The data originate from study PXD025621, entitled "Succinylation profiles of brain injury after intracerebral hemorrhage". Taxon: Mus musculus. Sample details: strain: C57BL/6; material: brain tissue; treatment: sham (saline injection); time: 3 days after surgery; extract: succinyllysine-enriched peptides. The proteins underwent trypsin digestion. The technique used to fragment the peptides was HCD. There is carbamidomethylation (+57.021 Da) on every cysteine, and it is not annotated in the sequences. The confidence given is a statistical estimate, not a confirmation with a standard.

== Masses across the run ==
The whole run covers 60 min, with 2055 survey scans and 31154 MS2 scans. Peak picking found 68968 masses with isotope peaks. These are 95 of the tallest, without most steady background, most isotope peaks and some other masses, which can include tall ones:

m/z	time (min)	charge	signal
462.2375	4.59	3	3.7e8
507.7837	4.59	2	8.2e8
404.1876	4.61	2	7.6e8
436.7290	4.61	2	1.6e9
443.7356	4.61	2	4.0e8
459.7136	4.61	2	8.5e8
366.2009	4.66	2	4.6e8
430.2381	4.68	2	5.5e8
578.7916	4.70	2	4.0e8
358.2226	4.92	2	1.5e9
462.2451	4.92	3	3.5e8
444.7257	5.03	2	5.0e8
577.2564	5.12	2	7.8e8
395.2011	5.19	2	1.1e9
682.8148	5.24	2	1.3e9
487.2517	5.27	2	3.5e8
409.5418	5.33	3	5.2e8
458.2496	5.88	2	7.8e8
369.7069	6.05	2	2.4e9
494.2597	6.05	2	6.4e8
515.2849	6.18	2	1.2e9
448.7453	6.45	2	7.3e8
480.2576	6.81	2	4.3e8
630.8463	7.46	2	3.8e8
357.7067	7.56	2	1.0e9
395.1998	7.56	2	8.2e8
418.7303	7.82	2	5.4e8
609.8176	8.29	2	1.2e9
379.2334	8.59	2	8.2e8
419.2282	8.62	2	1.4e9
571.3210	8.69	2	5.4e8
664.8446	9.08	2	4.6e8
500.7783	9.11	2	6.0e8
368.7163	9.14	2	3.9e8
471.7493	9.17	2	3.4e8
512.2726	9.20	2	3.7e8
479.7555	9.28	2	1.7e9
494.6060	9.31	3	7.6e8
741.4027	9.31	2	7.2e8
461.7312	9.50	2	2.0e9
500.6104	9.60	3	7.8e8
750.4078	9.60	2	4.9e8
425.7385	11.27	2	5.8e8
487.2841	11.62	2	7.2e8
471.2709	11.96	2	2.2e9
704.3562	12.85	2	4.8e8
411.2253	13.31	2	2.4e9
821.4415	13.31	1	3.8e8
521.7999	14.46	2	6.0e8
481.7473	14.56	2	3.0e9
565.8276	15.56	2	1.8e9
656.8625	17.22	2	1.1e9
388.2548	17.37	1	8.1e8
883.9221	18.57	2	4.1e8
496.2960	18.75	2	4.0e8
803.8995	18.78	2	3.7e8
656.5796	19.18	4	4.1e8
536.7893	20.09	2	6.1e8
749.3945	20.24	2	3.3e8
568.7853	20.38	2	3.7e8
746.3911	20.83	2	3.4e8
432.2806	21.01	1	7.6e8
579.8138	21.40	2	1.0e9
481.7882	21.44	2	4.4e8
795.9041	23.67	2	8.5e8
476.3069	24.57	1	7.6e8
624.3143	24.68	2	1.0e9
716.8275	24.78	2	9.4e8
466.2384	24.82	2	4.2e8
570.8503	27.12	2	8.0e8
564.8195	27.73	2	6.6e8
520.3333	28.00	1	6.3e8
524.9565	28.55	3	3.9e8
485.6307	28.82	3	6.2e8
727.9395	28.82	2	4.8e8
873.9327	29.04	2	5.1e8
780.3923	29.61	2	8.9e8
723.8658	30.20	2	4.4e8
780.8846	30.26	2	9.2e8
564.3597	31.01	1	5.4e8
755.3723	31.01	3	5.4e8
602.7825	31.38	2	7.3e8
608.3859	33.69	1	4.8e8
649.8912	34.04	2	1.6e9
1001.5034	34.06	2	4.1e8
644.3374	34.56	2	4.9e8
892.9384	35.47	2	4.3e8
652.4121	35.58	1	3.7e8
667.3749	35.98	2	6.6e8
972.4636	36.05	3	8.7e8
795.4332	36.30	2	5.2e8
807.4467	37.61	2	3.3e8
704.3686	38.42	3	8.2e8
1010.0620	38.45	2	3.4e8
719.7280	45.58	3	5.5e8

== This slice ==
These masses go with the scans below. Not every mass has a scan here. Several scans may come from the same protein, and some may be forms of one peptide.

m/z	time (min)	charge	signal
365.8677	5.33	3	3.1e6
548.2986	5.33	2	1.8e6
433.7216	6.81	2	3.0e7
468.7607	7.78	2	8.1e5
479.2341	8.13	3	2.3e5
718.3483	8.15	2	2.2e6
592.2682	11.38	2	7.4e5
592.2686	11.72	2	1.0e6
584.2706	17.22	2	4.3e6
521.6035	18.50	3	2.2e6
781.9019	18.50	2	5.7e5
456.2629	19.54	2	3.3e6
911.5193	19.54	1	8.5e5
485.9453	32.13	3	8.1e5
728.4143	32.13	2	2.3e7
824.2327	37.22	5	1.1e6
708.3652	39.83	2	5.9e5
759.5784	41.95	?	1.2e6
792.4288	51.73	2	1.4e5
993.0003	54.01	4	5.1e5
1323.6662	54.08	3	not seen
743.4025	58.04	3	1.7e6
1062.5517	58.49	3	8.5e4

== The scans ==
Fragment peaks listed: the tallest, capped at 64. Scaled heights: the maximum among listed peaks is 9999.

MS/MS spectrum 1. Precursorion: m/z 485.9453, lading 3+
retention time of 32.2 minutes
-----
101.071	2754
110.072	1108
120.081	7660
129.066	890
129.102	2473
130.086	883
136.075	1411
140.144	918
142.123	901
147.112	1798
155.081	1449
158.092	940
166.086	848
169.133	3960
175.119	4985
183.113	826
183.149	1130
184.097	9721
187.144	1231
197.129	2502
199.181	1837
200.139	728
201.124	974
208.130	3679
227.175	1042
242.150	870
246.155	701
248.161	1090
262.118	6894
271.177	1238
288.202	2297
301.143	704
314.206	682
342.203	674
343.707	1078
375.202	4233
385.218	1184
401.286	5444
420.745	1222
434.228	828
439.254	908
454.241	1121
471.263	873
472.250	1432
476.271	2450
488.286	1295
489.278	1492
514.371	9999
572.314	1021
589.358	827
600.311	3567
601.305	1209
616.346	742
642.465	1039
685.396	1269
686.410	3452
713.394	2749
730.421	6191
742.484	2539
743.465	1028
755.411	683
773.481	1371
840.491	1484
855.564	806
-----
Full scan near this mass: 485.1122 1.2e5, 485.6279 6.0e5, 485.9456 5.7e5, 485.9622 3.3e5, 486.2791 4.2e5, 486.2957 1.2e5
Proposed sequence: FNIIQPGPIK[Succinyl]TK
Estimated confidence: almost certain
Next best: none found
Source protein: 2,4-dienoyl-CoA reductase [(3E)-enoyl-CoA-producing], mitochondrial (Decr1, Q9CQ62)
Ions assigned: 101.07: imm Q, 120.08: imm F, 129.10: y(1)-H2O, 130.09: y(1)-NH3, 147.11: y(1), 248.16: y(2), 262.12: b(2), 343.71: y(5)(2+), 375.20: b(3), 420.75: y(7)(2+), 439.25: internal PIK[Succinyl], 471.26: b(4)-NH3, 476.27: y(3), 488.29: b(4), 589.36: y(4), 616.35: b(5), 686.41: y(5), 713.39: b(6)

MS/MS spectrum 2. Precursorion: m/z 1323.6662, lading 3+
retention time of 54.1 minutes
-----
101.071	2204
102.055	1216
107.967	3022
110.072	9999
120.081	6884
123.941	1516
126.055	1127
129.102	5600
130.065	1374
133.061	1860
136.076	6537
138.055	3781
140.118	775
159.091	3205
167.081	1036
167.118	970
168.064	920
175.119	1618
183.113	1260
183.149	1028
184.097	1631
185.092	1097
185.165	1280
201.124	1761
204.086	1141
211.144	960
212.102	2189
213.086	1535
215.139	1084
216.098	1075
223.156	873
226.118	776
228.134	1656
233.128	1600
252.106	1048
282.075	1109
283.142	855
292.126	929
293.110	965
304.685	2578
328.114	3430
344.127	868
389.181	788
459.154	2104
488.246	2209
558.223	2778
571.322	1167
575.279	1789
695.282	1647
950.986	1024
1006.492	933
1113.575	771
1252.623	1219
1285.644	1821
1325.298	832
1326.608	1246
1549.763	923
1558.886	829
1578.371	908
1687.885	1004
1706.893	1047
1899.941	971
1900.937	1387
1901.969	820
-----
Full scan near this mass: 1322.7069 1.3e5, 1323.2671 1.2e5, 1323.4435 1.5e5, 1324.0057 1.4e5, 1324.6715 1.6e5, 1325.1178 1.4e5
Proposed sequence: DPDMVHNTVLELIK[Succinyl]VAGHPDVVINNAAGNFISPSER
Estimated confidence: highly likely
Next best: none found
Source protein: 2,4-dienoyl-CoA reductase [(3E)-enoyl-CoA-producing], mitochondrial (Decr1, Q9CQ62)
Ions assigned: 102.06: imm E, 110.07: imm H, 120.08: imm F, 175.12: y(1), 185.09: a(2), 213.09: b(2), 228.13: internal VAG, 328.11: b(3), 344.13: internal PDM, 459.15: b(4), 488.25: y(4), 558.22: b(5), 575.28: y(5), 695.28: b(6), 1006.49: y(9), 1687.89: y(16), 1899.94: y(18), 1900.94: y(18) M+1

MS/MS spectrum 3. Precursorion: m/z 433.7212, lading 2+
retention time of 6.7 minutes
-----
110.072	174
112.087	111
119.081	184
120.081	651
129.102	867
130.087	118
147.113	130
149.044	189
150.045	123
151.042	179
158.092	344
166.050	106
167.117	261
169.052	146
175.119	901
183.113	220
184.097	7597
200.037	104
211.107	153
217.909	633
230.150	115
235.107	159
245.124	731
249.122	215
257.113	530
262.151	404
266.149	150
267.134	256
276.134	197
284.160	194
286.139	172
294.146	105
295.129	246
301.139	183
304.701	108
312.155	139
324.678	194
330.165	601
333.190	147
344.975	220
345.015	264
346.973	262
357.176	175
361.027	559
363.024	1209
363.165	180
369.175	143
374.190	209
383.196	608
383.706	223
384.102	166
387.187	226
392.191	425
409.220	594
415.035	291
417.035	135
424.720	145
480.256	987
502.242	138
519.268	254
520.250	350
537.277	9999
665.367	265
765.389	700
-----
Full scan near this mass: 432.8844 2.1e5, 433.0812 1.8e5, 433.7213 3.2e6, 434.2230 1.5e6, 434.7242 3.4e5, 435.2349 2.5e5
Proposed sequence: TK[Succinyl]GAFSR
Estimated confidence: almost certain
Next best: none found
Source protein: 2,4-dienoyl-CoA reductase [(3E)-enoyl-CoA-producing], mitochondrial (Decr1, Q9CQ62)
Ions assigned: 112.09: imm R-NH3, 120.08: imm F, 158.09: y(1)-NH3, 175.12: y(1), 235.11: internal FS, 245.12: y(2)-NH3, 262.15: y(2), 276.13: internal GAF, 286.14: internal K[Succinyl]G, 294.15: b(5)-H2O(2+), 312.16: b(2)-H2O, 330.17: b(2), 357.18: internal K[Succinyl]GA, 363.17: internal GAFS, 369.18: b(3)-H2O, 374.19: y(6)-H2O(2+), 383.20: y(6)(2+), 387.19: b(3), 392.19: y(3)-NH3, 409.22: y(3), 424.72: parent-H2O(2+), 480.26: y(4), 519.27: y(5)-H2O, 520.25: y(5)-NH3, 537.28: y(5), 765.39: y(6)

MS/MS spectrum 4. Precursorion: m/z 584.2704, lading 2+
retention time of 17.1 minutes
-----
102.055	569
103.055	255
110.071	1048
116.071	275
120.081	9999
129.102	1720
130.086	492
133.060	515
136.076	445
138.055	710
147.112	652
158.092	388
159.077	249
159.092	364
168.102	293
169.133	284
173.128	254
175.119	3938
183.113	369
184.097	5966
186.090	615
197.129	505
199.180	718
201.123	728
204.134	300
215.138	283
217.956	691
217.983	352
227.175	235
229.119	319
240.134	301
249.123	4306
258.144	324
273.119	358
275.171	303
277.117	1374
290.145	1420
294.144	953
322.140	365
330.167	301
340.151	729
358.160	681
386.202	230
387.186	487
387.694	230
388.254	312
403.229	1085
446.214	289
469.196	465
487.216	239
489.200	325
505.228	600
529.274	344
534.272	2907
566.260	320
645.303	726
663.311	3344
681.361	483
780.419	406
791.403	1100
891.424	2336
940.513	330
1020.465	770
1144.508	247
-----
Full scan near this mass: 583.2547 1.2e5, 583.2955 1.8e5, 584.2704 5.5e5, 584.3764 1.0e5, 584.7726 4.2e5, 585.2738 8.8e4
Proposed sequence: FEK[Succinyl]EMIDR
Estimated confidence: almost certain
Next best: none found
Source protein: 2,4-dienoyl-CoA reductase [(3E)-enoyl-CoA-producing], mitochondrial (Decr1, Q9CQ62)
Ions assigned: 102.06: imm E, 120.08: imm F, 158.09: y(1)-NH3, 175.12: y(1), 201.12: internal ID-CO, 229.12: internal ID, 249.12: a(2), 273.12: y(2)-NH3, 277.12: b(2), 290.15: y(2), 330.17: internal EK[Succinyl]-CO, 340.15: internal EK[Succinyl]-H2O, 358.16: internal EK[Succinyl], 386.20: y(3)-NH3, 403.23: y(3), 446.21: y(6)(2+), 487.22: b(3)-H2O, 489.20: internal K[Succinyl]EM, 505.23: b(3), 534.27: y(4), 645.30: y(5)-H2O, 663.31: y(5), 891.42: y(6), 1020.47: y(7)

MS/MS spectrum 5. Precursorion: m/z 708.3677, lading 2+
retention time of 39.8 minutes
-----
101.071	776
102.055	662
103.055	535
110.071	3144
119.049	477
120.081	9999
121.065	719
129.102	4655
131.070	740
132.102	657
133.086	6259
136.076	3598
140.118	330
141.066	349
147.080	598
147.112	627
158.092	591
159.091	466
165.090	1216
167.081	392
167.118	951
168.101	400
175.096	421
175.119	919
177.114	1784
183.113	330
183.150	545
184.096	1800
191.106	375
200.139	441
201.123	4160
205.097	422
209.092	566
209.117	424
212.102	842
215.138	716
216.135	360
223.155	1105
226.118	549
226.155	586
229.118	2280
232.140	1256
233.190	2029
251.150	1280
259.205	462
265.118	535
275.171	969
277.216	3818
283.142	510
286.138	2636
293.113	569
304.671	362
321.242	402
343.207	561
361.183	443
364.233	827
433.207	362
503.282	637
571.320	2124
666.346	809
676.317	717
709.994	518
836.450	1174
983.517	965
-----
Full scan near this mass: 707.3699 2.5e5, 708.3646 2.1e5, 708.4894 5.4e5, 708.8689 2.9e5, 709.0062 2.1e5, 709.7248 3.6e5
Proposed sequence: DLGFFGIYK[Succinyl]GAK
Estimated confidence: highly likely
Next best: none found
Source protein: Electrogenic aspartate/glutamate antiporter SLC25A13, mitochondrial (Slc25a13, Q9QXX4)
Ions assigned: 120.08: imm F, 129.10: y(1)-H2O, 136.08: imm Y, 147.11: y(1), 200.14: y(2)-H2O, 201.12: a(2), 229.12: b(2), 275.17: y(3), 286.14: b(3), 433.21: b(4), 503.28: y(4), 666.35: y(5), 836.45: y(7), 983.52: y(8)

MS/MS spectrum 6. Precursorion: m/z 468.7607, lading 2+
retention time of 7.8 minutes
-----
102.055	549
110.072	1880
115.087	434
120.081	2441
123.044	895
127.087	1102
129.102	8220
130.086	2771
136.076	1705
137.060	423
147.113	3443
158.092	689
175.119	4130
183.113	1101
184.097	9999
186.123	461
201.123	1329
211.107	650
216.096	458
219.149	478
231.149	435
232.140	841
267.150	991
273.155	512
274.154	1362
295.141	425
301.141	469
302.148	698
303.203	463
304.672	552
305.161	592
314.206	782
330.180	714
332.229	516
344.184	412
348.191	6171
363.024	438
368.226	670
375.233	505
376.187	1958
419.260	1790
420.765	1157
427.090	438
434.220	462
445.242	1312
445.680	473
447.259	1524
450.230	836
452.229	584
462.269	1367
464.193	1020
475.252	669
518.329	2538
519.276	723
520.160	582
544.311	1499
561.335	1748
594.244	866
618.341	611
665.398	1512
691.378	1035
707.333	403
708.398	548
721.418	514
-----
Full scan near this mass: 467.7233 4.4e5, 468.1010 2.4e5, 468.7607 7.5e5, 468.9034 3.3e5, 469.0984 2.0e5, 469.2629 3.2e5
Proposed sequence: K[Succinyl]FVSSIR
Estimated confidence: more likely than not
Next best: none found
Source protein: Zinc finger protein ZFAT (Zfat, Q7TS63), if the peptide is right
Ions assigned: 120.08: imm F, 158.09: y(1)-NH3, 175.12: y(1), 201.12: a(1), 348.19: a(2), 375.23: y(3), 376.19: b(2), 445.24: y(4)-NH3, 447.26: a(3), 462.27: y(4), 475.25: b(3), 544.31: y(5)-NH3, 561.34: y(5), 691.38: y(6)-NH3, 708.40: y(6)

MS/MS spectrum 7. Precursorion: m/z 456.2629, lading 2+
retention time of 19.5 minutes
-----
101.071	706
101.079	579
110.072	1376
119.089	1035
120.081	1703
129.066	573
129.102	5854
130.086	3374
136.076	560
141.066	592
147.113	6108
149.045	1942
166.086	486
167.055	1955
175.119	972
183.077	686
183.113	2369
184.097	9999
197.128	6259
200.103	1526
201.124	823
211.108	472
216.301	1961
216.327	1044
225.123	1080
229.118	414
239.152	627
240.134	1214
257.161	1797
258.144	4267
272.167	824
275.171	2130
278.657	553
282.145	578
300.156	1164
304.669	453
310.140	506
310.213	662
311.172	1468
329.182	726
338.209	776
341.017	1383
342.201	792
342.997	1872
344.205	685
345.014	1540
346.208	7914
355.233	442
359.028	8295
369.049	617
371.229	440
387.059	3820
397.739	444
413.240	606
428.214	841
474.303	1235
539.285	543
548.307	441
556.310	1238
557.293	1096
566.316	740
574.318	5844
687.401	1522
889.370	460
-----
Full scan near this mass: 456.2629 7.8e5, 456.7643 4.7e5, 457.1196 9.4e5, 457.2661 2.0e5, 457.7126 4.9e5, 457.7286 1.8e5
Proposed sequence: [Gln->pyro-Glu]-QLIK[Succinyl]AQK
Estimated confidence: highly likely
Next best: none found
Source protein: 2,4-dienoyl-CoA reductase [(3E)-enoyl-CoA-producing], mitochondrial (Decr1, Q9CQ62)
Ions assigned: 101.07: imm Q, 129.10: y(1)-H2O, 130.09: y(1)-NH3, 147.11: y(1), 197.13: a(2), 225.12: b(2), 257.16: y(2)-H2O, 258.14: y(2)-NH3, 275.17: y(2), 310.21: a(3), 329.18: y(3)-NH3, 338.21: b(3), 344.21: y(5)(2+), 346.21: y(3), 413.24: internal IK[Succinyl]A, 428.21: internal K[Succinyl]AQ, 548.31: b(4)-H2O, 556.31: y(4)-H2O, 557.29: y(4)-NH3, 566.32: b(4), 574.32: y(4), 687.40: y(5)

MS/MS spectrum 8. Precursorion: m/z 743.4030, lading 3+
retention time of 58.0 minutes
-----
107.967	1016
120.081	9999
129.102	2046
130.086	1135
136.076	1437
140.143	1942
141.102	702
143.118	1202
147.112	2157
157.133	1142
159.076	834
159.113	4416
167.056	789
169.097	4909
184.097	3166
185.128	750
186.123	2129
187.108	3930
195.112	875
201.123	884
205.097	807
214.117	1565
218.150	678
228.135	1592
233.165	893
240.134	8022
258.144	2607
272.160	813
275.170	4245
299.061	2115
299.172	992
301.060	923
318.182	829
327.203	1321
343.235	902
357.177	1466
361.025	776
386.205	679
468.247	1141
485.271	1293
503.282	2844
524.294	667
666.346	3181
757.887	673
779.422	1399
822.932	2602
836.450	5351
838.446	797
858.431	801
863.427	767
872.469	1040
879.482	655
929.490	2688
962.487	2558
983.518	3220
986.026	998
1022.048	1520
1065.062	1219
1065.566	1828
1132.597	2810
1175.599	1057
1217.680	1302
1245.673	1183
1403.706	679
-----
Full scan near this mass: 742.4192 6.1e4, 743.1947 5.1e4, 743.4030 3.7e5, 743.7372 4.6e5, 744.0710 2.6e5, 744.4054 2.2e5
Proposed sequence: VSALSVVRDLGFFGIYK[Succinyl]GAK selected as M+1
Estimated confidence: highly likely
Next best: none found
Source protein: Electrogenic aspartate/glutamate antiporter SLC25A13, mitochondrial (Slc25a13, Q9QXX4)
Ions assigned: 120.08: imm F, 129.10: y(1)-H2O, 130.09: y(1)-NH3, 136.08: imm Y, 147.11: y(1), 157.13: internal AL-CO, 159.08: internal SA, 159.11: a(2), 169.10: b(2)-H2O, 185.13: internal AL, 187.11: b(2), 201.12: y(2)-NH3, 205.10: internal GF, 218.15: y(2), 240.13: b(3)-H2O, 258.14: b(3), 272.16: internal SAL, 275.17: y(3), 318.18: internal LGF, 357.18: internal K[Succinyl]GA, 485.27: y(4)-H2O, 503.28: y(4), 666.35: y(5), 779.42: y(6), 836.45: y(7), 983.52: y(8)

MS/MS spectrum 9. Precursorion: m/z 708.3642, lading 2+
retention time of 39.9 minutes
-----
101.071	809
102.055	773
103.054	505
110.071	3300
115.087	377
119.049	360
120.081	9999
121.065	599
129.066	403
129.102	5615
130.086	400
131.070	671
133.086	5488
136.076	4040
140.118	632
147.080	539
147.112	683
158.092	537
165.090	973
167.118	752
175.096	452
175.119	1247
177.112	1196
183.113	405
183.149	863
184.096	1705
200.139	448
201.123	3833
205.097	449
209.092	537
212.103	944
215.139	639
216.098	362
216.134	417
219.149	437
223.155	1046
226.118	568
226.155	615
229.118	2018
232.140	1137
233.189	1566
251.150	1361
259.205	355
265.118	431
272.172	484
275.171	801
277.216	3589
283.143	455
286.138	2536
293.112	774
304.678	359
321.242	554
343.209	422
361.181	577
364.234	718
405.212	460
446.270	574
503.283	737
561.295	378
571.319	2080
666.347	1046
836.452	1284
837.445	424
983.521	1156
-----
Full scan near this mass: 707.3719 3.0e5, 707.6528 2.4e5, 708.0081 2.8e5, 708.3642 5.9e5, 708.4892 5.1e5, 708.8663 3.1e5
The same precursor as scan 5 and at about the same time. Shared peaks include that scan's b(2), b(3), y(1), y(3), y(4), y(5), y(7) and y(8).
Proposed sequence: DLGFFGIYK[Succinyl]GAK
Estimated confidence: almost certain
Next best: none found
Source protein: Electrogenic aspartate/glutamate antiporter SLC25A13, mitochondrial (Slc25a13, Q9QXX4)
Ions assigned: 120.08: imm F, 129.10: y(1)-H2O, 130.09: y(1)-NH3, 136.08: imm Y, 147.11: y(1), 200.14: y(2)-H2O, 201.12: a(2), 229.12: b(2), 275.17: y(3), 286.14: b(3), 503.28: y(4), 666.35: y(5), 836.45: y(7), 983.52: y(8)

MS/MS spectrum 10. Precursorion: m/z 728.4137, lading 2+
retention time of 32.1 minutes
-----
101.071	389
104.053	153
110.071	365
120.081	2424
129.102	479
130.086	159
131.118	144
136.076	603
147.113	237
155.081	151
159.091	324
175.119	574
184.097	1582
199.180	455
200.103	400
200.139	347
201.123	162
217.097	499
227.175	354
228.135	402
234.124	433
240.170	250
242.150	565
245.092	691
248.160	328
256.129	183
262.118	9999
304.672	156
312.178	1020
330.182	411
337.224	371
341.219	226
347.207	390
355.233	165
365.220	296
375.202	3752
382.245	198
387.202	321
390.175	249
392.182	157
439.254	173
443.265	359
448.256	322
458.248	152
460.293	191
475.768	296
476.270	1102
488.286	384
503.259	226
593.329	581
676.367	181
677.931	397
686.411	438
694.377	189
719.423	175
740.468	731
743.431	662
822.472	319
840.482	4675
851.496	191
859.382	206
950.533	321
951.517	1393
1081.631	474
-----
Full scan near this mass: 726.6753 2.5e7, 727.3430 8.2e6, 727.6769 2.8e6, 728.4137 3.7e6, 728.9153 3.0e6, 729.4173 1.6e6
The same neutral mass as scan 1, at another charge and at about the same time. Shared peaks include that scan's b(2), b(3), b(4), y(1), y(2), y(3) and y(5).
Proposed sequence: FNIIQPGPIK[Succinyl]TK
Estimated confidence: almost certain
Next best: none found
Source protein: 2,4-dienoyl-CoA reductase [(3E)-enoyl-CoA-producing], mitochondrial (Decr1, Q9CQ62)
Ions assigned: 101.07: imm Q, 120.08: imm F, 129.10: y(1)-H2O, 130.09: y(1)-NH3, 147.11: y(1), 155.08: internal PG, 199.18: internal II-CO, 200.14: internal NI-CO, 227.18: internal II, 228.14: internal NI, 234.12: a(2), 242.15: internal IQ, 245.09: b(2)-NH3, 248.16: y(2), 262.12: b(2), 341.22: internal NII, 347.21: a(3), 355.23: internal IIQ, 365.22: internal PGPI, 375.20: b(3), 439.25: internal PIK[Succinyl], 460.29: a(4), 475.77: y(8)-H2O(2+), 476.27: y(3), 488.29: b(4), 593.33: internal PGPIK[Succinyl], 686.41: y(5), 694.38: internal PGPIK[Succinyl]T, 743.43: y(6), 822.47: y(7)-H2O, 840.48: y(7), 950.53: y(8)-H2O, 951.52: y(8)-NH3, 1081.63: y(9)

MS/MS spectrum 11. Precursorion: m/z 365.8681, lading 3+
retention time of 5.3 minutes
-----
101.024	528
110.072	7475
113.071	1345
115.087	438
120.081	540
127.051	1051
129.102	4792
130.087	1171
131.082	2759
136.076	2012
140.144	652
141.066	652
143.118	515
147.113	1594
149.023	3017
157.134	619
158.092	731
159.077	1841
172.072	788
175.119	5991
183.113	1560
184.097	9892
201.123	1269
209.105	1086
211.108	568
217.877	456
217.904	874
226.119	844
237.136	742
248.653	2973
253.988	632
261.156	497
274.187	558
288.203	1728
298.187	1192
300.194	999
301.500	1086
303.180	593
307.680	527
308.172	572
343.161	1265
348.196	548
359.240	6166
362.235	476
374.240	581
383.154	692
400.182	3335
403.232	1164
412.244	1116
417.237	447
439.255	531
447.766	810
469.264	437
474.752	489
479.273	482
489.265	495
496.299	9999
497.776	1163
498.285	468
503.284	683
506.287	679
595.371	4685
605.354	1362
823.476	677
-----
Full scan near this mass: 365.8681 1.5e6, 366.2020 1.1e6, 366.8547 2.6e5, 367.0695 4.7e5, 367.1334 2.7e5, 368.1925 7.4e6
Proposed sequence: TGNK[Succinyl]VHAIR
Estimated confidence: almost certain
Next best: none found
Source protein: 2,4-dienoyl-CoA reductase [(3E)-enoyl-CoA-producing], mitochondrial (Decr1, Q9CQ62)
Ions assigned: 110.07: imm H, 131.08: a(2), 141.07: b(2)-H2O, 158.09: y(1)-NH3, 159.08: b(2), 172.07: internal GN, 175.12: y(1), 209.11: internal HA, 237.14: internal VH, 248.65: y(4)(2+), 288.20: y(2), 298.19: y(5)(2+), 308.17: internal VHA, 343.16: internal NK[Succinyl], 359.24: y(3), 400.18: internal GNK[Succinyl], 412.24: y(6)(2+), 469.26: y(7)(2+), 479.27: y(4)-NH3, 489.27: y(8)-NH3(2+), 496.30: y(4), 497.78: y(8)(2+), 595.37: y(5), 823.48: y(6)

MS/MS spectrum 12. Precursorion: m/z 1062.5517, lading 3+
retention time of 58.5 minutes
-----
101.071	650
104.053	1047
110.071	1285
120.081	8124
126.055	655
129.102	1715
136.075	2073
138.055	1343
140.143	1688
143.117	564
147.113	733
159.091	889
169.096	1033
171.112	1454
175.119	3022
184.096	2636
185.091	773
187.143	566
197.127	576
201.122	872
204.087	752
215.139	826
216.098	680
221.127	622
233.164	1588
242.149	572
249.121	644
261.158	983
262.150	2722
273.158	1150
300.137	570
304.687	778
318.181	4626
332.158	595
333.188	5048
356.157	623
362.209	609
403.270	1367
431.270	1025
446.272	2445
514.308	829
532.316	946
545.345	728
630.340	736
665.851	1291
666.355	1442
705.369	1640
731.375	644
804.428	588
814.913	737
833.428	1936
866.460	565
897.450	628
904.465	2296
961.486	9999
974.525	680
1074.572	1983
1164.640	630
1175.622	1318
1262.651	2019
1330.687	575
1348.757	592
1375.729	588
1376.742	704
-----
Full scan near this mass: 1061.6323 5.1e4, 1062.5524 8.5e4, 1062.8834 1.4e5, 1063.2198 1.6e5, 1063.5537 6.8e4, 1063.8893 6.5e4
Proposed sequence: VAFITGGGTGLGK[Succinyl]AMTTFLSTLGAQCVIASR
Estimated confidence: almost certain
Next best: none found
Source protein: 2,4-dienoyl-CoA reductase [(3E)-enoyl-CoA-producing], mitochondrial (Decr1, Q9CQ62)
Ions assigned: 101.07: imm Q, 104.05: imm M, 120.08: imm F, 143.12: a(2), 171.11: b(2), 175.12: y(1), 187.14: internal IT-CO, 197.13: internal IT-H2O, 201.12: internal LS, 215.14: internal IT, 216.10: internal TGG, 221.13: internal TF-CO, 233.16: internal FI-CO, 242.15: internal LGA, 249.12: internal TF, 261.16: internal FI, 262.15: y(2), 318.18: b(3), 333.19: y(3), 362.21: internal FIT, 403.27: a(4), 431.27: b(4), 446.27: y(4), 514.31: b(5)-H2O, 532.32: b(5), 545.35: y(5), 630.34: b(13)(2+), 665.85: b(14)(2+), 666.36: b(14)(2+) M+1, 705.37: y(6), 731.38: b(15)(2+), 804.43: b(9), 833.43: y(7), 897.45: b(18)-NH3(2+), 904.47: y(8), 961.49: y(9), 974.53: b(11), 1074.57: y(10), 1175.62: y(11), 1262.65: y(12), 1330.69: b(14), 1375.73: y(13), 1376.74: y(13) M+1

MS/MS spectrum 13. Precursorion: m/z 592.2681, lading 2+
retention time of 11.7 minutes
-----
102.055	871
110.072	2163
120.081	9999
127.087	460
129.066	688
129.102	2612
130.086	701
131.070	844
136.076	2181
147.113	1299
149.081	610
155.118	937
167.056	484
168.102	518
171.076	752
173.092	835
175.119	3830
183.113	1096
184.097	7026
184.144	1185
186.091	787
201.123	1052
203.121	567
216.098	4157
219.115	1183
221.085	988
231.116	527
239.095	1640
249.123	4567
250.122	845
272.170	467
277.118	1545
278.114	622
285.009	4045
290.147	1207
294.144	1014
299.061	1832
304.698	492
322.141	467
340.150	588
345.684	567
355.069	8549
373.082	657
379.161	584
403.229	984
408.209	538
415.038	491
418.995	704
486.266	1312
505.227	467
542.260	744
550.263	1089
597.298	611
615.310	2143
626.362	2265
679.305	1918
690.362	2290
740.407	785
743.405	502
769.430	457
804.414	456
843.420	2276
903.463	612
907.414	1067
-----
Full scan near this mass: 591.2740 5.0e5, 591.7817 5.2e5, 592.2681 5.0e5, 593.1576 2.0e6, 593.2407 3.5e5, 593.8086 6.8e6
Relative to scan 4, the neutral mass is about 16.00 Da heavier. The peaks in common include scan 4's b(2), b(3), y(1), y(2) and y(3). Moved by the same mass: that scan's y(4) to 550.26, y(5) to 679.31, y(6) to 907.41.
Proposed sequence: FEK[Succinyl]EM[Oxidation]IDR
Estimated confidence: almost certain
Next best: none found
Source protein: 2,4-dienoyl-CoA reductase [(3E)-enoyl-CoA-producing], mitochondrial (Decr1, Q9CQ62)
Ions assigned: 102.06: imm E, 120.08: imm F, 175.12: y(1), 249.12: a(2), 277.12: b(2), 290.15: y(2), 403.23: y(3), 486.27: y(4)-CH4SO, 505.23: b(3), 550.26: y(4), 615.31: y(5)-CH4SO, 679.31: y(5), 843.42: y(6)-CH4SO, 907.41: y(6)

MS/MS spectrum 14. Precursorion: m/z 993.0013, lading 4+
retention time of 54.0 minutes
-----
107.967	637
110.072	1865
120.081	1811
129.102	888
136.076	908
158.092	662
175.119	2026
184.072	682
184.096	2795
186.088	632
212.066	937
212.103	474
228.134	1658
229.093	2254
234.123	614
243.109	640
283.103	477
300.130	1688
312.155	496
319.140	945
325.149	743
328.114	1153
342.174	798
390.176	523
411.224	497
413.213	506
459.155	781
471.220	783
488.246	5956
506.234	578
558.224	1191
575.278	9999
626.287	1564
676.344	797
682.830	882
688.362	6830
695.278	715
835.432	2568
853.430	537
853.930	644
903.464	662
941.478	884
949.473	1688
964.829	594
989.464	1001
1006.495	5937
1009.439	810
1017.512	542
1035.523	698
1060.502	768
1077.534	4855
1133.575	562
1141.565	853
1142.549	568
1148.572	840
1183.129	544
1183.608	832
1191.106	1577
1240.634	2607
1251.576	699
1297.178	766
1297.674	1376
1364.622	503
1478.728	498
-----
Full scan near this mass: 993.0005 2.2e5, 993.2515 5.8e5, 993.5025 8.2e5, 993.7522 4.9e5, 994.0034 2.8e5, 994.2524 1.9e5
The same neutral mass as scan 2, at another charge and at about the same time. Recurring here: scan 2's b(3), b(4), b(5), b(6), y(1), y(4), y(5) and y(9).
Proposed sequence: DPDMVHNTVLELIK[Succinyl]VAGHPDVVINNAAGNFISPSER
Estimated confidence: almost certain
Next best: none found
Source protein: 2,4-dienoyl-CoA reductase [(3E)-enoyl-CoA-producing], mitochondrial (Decr1, Q9CQ62)
Ions assigned: 110.07: imm H, 120.08: imm F, 158.09: y(1)-NH3, 175.12: y(1), 186.09: internal NA, 228.13: internal IN, 229.09: internal NN, 243.11: internal AGN, 300.13: internal NNA, 312.16: internal PDV, 319.14: internal GNF, 328.11: b(3), 390.18: internal AGNF, 411.22: internal PDVV, 413.21: internal INNA, 459.16: b(4), 471.22: y(4)-NH3, 488.25: y(4), 558.22: b(5), 575.28: y(5), 626.29: b(11)(2+), 682.83: b(12)(2+), 688.36: y(6), 695.28: b(6), 835.43: y(7), 853.43: b(14)(2+), 853.93: b(14)(2+) M+1, 941.48: y(18)-H2O(2+), 949.47: y(8), 964.83: b(26)(3+), 989.46: y(9)-NH3, 1006.50: y(9), 1009.44: b(9), 1035.52: b(18)(2+), 1060.50: y(10)-NH3, 1077.53: y(10), 1141.57: b(20)(2+), 1148.57: y(11), 1191.11: b(21)(2+), 1240.63: b(22)(2+), 1251.58: b(11), 1297.18: b(23)(2+), 1297.67: b(23)(2+) M+1

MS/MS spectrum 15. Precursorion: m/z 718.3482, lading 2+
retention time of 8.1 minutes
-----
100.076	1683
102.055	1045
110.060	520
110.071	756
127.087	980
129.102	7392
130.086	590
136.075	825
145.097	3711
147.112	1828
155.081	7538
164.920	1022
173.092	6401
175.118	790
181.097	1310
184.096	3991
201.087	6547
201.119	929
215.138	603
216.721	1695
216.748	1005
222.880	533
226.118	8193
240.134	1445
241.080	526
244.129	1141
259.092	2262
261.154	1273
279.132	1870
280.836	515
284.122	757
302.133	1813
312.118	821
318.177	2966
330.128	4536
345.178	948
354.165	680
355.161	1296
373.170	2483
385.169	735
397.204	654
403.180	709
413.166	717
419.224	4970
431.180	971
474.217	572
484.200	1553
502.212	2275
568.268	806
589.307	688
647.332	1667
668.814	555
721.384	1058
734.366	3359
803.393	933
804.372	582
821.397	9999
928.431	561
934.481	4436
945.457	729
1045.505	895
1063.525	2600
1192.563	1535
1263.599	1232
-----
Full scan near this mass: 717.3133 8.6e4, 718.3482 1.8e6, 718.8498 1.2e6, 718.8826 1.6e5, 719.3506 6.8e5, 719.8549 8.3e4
Proposed sequence: ATAEEISSK[Succinyl]TGNK
Estimated confidence: almost certain
Next best: none found
Source protein: 2,4-dienoyl-CoA reductase [(3E)-enoyl-CoA-producing], mitochondrial (Decr1, Q9CQ62)
Ions assigned: 102.06: imm E, 129.10: y(1)-H2O, 130.09: y(1)-NH3, 145.10: a(2), 147.11: y(1), 155.08: b(2)-H2O, 173.09: b(2), 201.09: internal AE, 226.12: b(3)-H2O, 241.08: internal EE-H2O, 244.13: b(3), 259.09: internal EE, 261.15: y(2), 284.12: internal TAE-H2O, 302.13: internal TAE, 312.12: internal AEE-H2O, 318.18: y(3), 330.13: internal AEE, 345.18: a(4), 355.16: b(4)-H2O, 373.17: b(4), 385.17: internal SSK[Succinyl]-H2O, 403.18: internal SSK[Succinyl], 419.22: y(4), 431.18: internal TAEE, 474.22: a(5), 484.20: b(5)-H2O, 502.21: b(5), 647.33: y(5), 734.37: y(6), 803.39: y(7)-H2O, 804.37: y(7)-NH3, 821.40: y(7), 934.48: y(8), 1045.51: y(9)-H2O, 1063.53: y(9), 1192.56: y(10), 1263.60: y(11)

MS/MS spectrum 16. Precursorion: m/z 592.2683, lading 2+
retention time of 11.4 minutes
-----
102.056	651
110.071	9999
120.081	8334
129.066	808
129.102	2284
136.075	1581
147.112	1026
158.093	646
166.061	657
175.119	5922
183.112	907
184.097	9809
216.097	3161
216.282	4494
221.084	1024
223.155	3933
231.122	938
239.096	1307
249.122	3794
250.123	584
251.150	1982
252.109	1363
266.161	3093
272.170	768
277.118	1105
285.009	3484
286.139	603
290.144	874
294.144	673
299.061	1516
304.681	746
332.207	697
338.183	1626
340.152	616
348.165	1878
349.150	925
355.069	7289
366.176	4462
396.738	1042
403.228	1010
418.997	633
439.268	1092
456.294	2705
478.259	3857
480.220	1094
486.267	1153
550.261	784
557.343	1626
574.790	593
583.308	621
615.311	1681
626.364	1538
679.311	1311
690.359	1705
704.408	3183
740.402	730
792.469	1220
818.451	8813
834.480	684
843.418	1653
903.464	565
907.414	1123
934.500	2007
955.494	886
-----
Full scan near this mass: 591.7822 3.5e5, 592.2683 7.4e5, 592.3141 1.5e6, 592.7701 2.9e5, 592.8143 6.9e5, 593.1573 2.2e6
The same precursor as scan 13 and at about the same time. Shared peaks include scan 13's b(2), y(1), y(2), y(3), y(4), y(5) and y(6).
Proposed sequence: FEK[Succinyl]EM[Oxidation]IDR
Estimated confidence: almost certain
Next best: none found
Source protein: 2,4-dienoyl-CoA reductase [(3E)-enoyl-CoA-producing], mitochondrial (Decr1, Q9CQ62)
Ions assigned: 102.06: imm E, 120.08: imm F, 158.09: y(1)-NH3, 175.12: y(1), 249.12: a(2), 277.12: b(2), 290.14: y(2), 340.15: y(5)(2+), 403.23: y(3), 486.27: y(4)-CH4SO, 550.26: y(4), 679.31: y(5), 843.42: y(6)-CH4SO, 907.41: y(6)

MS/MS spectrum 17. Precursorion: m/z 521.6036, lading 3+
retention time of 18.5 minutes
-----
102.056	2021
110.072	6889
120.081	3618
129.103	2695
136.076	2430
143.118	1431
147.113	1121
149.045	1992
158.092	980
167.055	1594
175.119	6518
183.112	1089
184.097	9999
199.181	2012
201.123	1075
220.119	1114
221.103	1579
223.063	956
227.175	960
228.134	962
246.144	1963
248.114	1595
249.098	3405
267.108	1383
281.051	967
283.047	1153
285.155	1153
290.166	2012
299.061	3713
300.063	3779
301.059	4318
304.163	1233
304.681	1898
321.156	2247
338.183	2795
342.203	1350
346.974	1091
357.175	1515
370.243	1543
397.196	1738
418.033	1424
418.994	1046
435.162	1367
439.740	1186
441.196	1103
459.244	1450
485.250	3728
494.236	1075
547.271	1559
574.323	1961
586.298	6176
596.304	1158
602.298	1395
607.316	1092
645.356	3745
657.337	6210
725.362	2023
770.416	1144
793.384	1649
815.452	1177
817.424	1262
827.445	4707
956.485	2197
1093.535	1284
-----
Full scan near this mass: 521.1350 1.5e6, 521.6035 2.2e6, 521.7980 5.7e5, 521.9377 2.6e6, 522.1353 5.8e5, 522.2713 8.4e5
Proposed sequence: IK[Succinyl]QHEGLATFYR
Estimated confidence: almost certain
Next best: none found
Source protein: 2',5'-phosphodiesterase 12 (Pde12, Q3TIU4)
Ions assigned: 102.06: imm E, 110.07: imm H, 120.08: imm F, 136.08: imm Y, 158.09: y(1)-NH3, 175.12: y(1), 249.10: internal HE-H2O, 267.11: internal HE, 304.16: b(4)(2+), 321.16: y(2)-NH3, 338.18: y(2), 342.20: b(2), 357.18: internal K[Succinyl]Q, 397.20: b(6)(2+), 485.25: y(3), 494.24: internal K[Succinyl]QH, 547.27: y(9)(2+), 586.30: y(4), 602.30: y(10)-H2O(2+), 607.32: b(4), 657.34: y(5), 725.36: y(11)(2+), 770.42: y(6), 793.38: b(6), 827.45: y(7), 956.49: y(8), 1093.54: y(9)

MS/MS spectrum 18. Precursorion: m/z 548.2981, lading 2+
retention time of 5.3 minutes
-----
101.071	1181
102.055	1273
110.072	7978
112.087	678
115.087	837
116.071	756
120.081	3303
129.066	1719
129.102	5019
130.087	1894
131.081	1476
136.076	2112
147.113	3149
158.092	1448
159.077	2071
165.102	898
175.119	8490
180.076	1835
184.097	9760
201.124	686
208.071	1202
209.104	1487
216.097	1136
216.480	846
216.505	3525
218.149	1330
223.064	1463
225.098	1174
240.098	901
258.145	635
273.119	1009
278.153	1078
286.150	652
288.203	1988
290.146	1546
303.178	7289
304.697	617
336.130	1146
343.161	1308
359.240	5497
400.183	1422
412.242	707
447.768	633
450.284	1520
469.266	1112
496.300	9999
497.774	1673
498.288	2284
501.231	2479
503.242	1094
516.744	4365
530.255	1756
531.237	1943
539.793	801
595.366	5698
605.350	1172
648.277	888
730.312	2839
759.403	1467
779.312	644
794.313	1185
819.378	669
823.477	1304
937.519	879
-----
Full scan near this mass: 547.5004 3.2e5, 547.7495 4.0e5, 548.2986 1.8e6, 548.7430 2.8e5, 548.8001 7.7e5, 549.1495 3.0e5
Same neutral mass as scan 11, at another charge and at about the same time. Recurring here: that scan's y(2), y(3), y(4), y(5), y(6), y(6)(2+), y(7)(2+) and y(8)(2+).
Proposed sequence: TGNK[Succinyl]VHAIR
Estimated confidence: almost certain
Next best: none found
Source protein: 2,4-dienoyl-CoA reductase [(3E)-enoyl-CoA-producing], mitochondrial (Decr1, Q9CQ62)
Ions assigned: 110.07: imm H, 112.09: imm R-NH3, 131.08: a(2), 158.09: y(1)-NH3, 159.08: b(2), 175.12: y(1), 273.12: b(3), 288.20: y(2), 359.24: y(3), 400.18: internal GNK[Succinyl], 412.24: y(6)(2+), 469.27: y(7)(2+), 496.30: y(4), 497.77: y(8)(2+), 501.23: b(4), 539.79: parent-NH3(2+), 595.37: y(5), 823.48: y(6), 937.52: y(7)

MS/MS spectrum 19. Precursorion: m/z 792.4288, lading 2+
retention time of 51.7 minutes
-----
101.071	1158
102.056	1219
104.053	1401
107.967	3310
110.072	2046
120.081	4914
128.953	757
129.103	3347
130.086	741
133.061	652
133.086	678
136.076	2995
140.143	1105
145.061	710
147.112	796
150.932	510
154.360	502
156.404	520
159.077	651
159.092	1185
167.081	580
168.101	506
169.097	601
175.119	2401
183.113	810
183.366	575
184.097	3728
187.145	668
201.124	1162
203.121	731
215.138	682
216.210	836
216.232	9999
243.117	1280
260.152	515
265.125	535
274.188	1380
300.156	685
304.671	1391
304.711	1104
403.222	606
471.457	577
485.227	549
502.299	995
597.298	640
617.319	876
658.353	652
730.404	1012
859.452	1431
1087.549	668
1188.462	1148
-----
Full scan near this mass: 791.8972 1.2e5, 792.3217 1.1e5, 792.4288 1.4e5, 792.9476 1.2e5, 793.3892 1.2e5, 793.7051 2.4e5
Proposed sequence: no confident match

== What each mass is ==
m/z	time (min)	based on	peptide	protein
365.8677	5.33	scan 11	TGNK[Succinyl]VHAIR	Decr1
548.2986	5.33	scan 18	TGNK[Succinyl]VHAIR	Decr1
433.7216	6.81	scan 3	TK[Succinyl]GAFSR	Decr1
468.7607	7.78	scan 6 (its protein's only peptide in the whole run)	K[Succinyl]FVSSIR (uncertain)	Zfat, if the peptide is right (rests on one peptide)
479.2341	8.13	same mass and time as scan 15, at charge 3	ATAEEISSK[Succinyl]TGNK	Decr1
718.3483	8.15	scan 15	ATAEEISSK[Succinyl]TGNK	Decr1
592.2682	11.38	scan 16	FEK[Succinyl]EM[Oxidation]IDR	Decr1
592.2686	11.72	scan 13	FEK[Succinyl]EM[Oxidation]IDR	Decr1
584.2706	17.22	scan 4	FEK[Succinyl]EMIDR	Decr1
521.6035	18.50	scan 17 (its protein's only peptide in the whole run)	IK[Succinyl]QHEGLATFYR	Pde12 (rests on one peptide)
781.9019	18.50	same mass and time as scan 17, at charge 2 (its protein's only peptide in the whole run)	IK[Succinyl]QHEGLATFYR	Pde12 (rests on one peptide)
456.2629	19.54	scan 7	[Gln->pyro-Glu]-QLIK[Succinyl]AQK	Decr1
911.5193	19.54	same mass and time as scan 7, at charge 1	[Gln->pyro-Glu]-QLIK[Succinyl]AQK	Decr1
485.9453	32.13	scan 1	FNIIQPGPIK[Succinyl]TK	Decr1
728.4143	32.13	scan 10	FNIIQPGPIK[Succinyl]TK	Decr1
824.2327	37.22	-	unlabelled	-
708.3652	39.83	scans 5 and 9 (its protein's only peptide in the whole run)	DLGFFGIYK[Succinyl]GAK	Slc25a13 (rests on one peptide)
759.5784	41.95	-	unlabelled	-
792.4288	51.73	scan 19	unlabelled	-
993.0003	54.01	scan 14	DPDMVHNTVLELIK[Succinyl]VAGHPDVVINNAAGNFISPSER	Decr1
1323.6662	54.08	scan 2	DPDMVHNTVLELIK[Succinyl]VAGHPDVVINNAAGNFISPSER	Decr1
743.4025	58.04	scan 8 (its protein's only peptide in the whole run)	VSALSVVRDLGFFGIYK[Succinyl]GAK selected as M+1	Slc25a13 (rests on one peptide)
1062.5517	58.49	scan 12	VAFITGGGTGLGK[Succinyl]AMTTFLSTLGAQCVIASR	Decr1

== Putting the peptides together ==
- Scans 1, 2, 3, 4, 7, 10, 11, 12, 13, 14, 15, 16 and 18: 8 peptides of 2,4-dienoyl-CoA reductase [(3E)-enoyl-CoA-producing], mitochondrial (Decr1, Q9CQ62). These scans cover residues 61-91, 98-115, 120-155, 182-188, 235-251 and 258-265 of its 335 residues.
- Scans 5, 8 and 9: 2 peptides of Electrogenic aspartate/glutamate antiporter SLC25A13, mitochondrial (Slc25a13, Q9QXX4). These scans cover residues 469-488 of its 676 residues.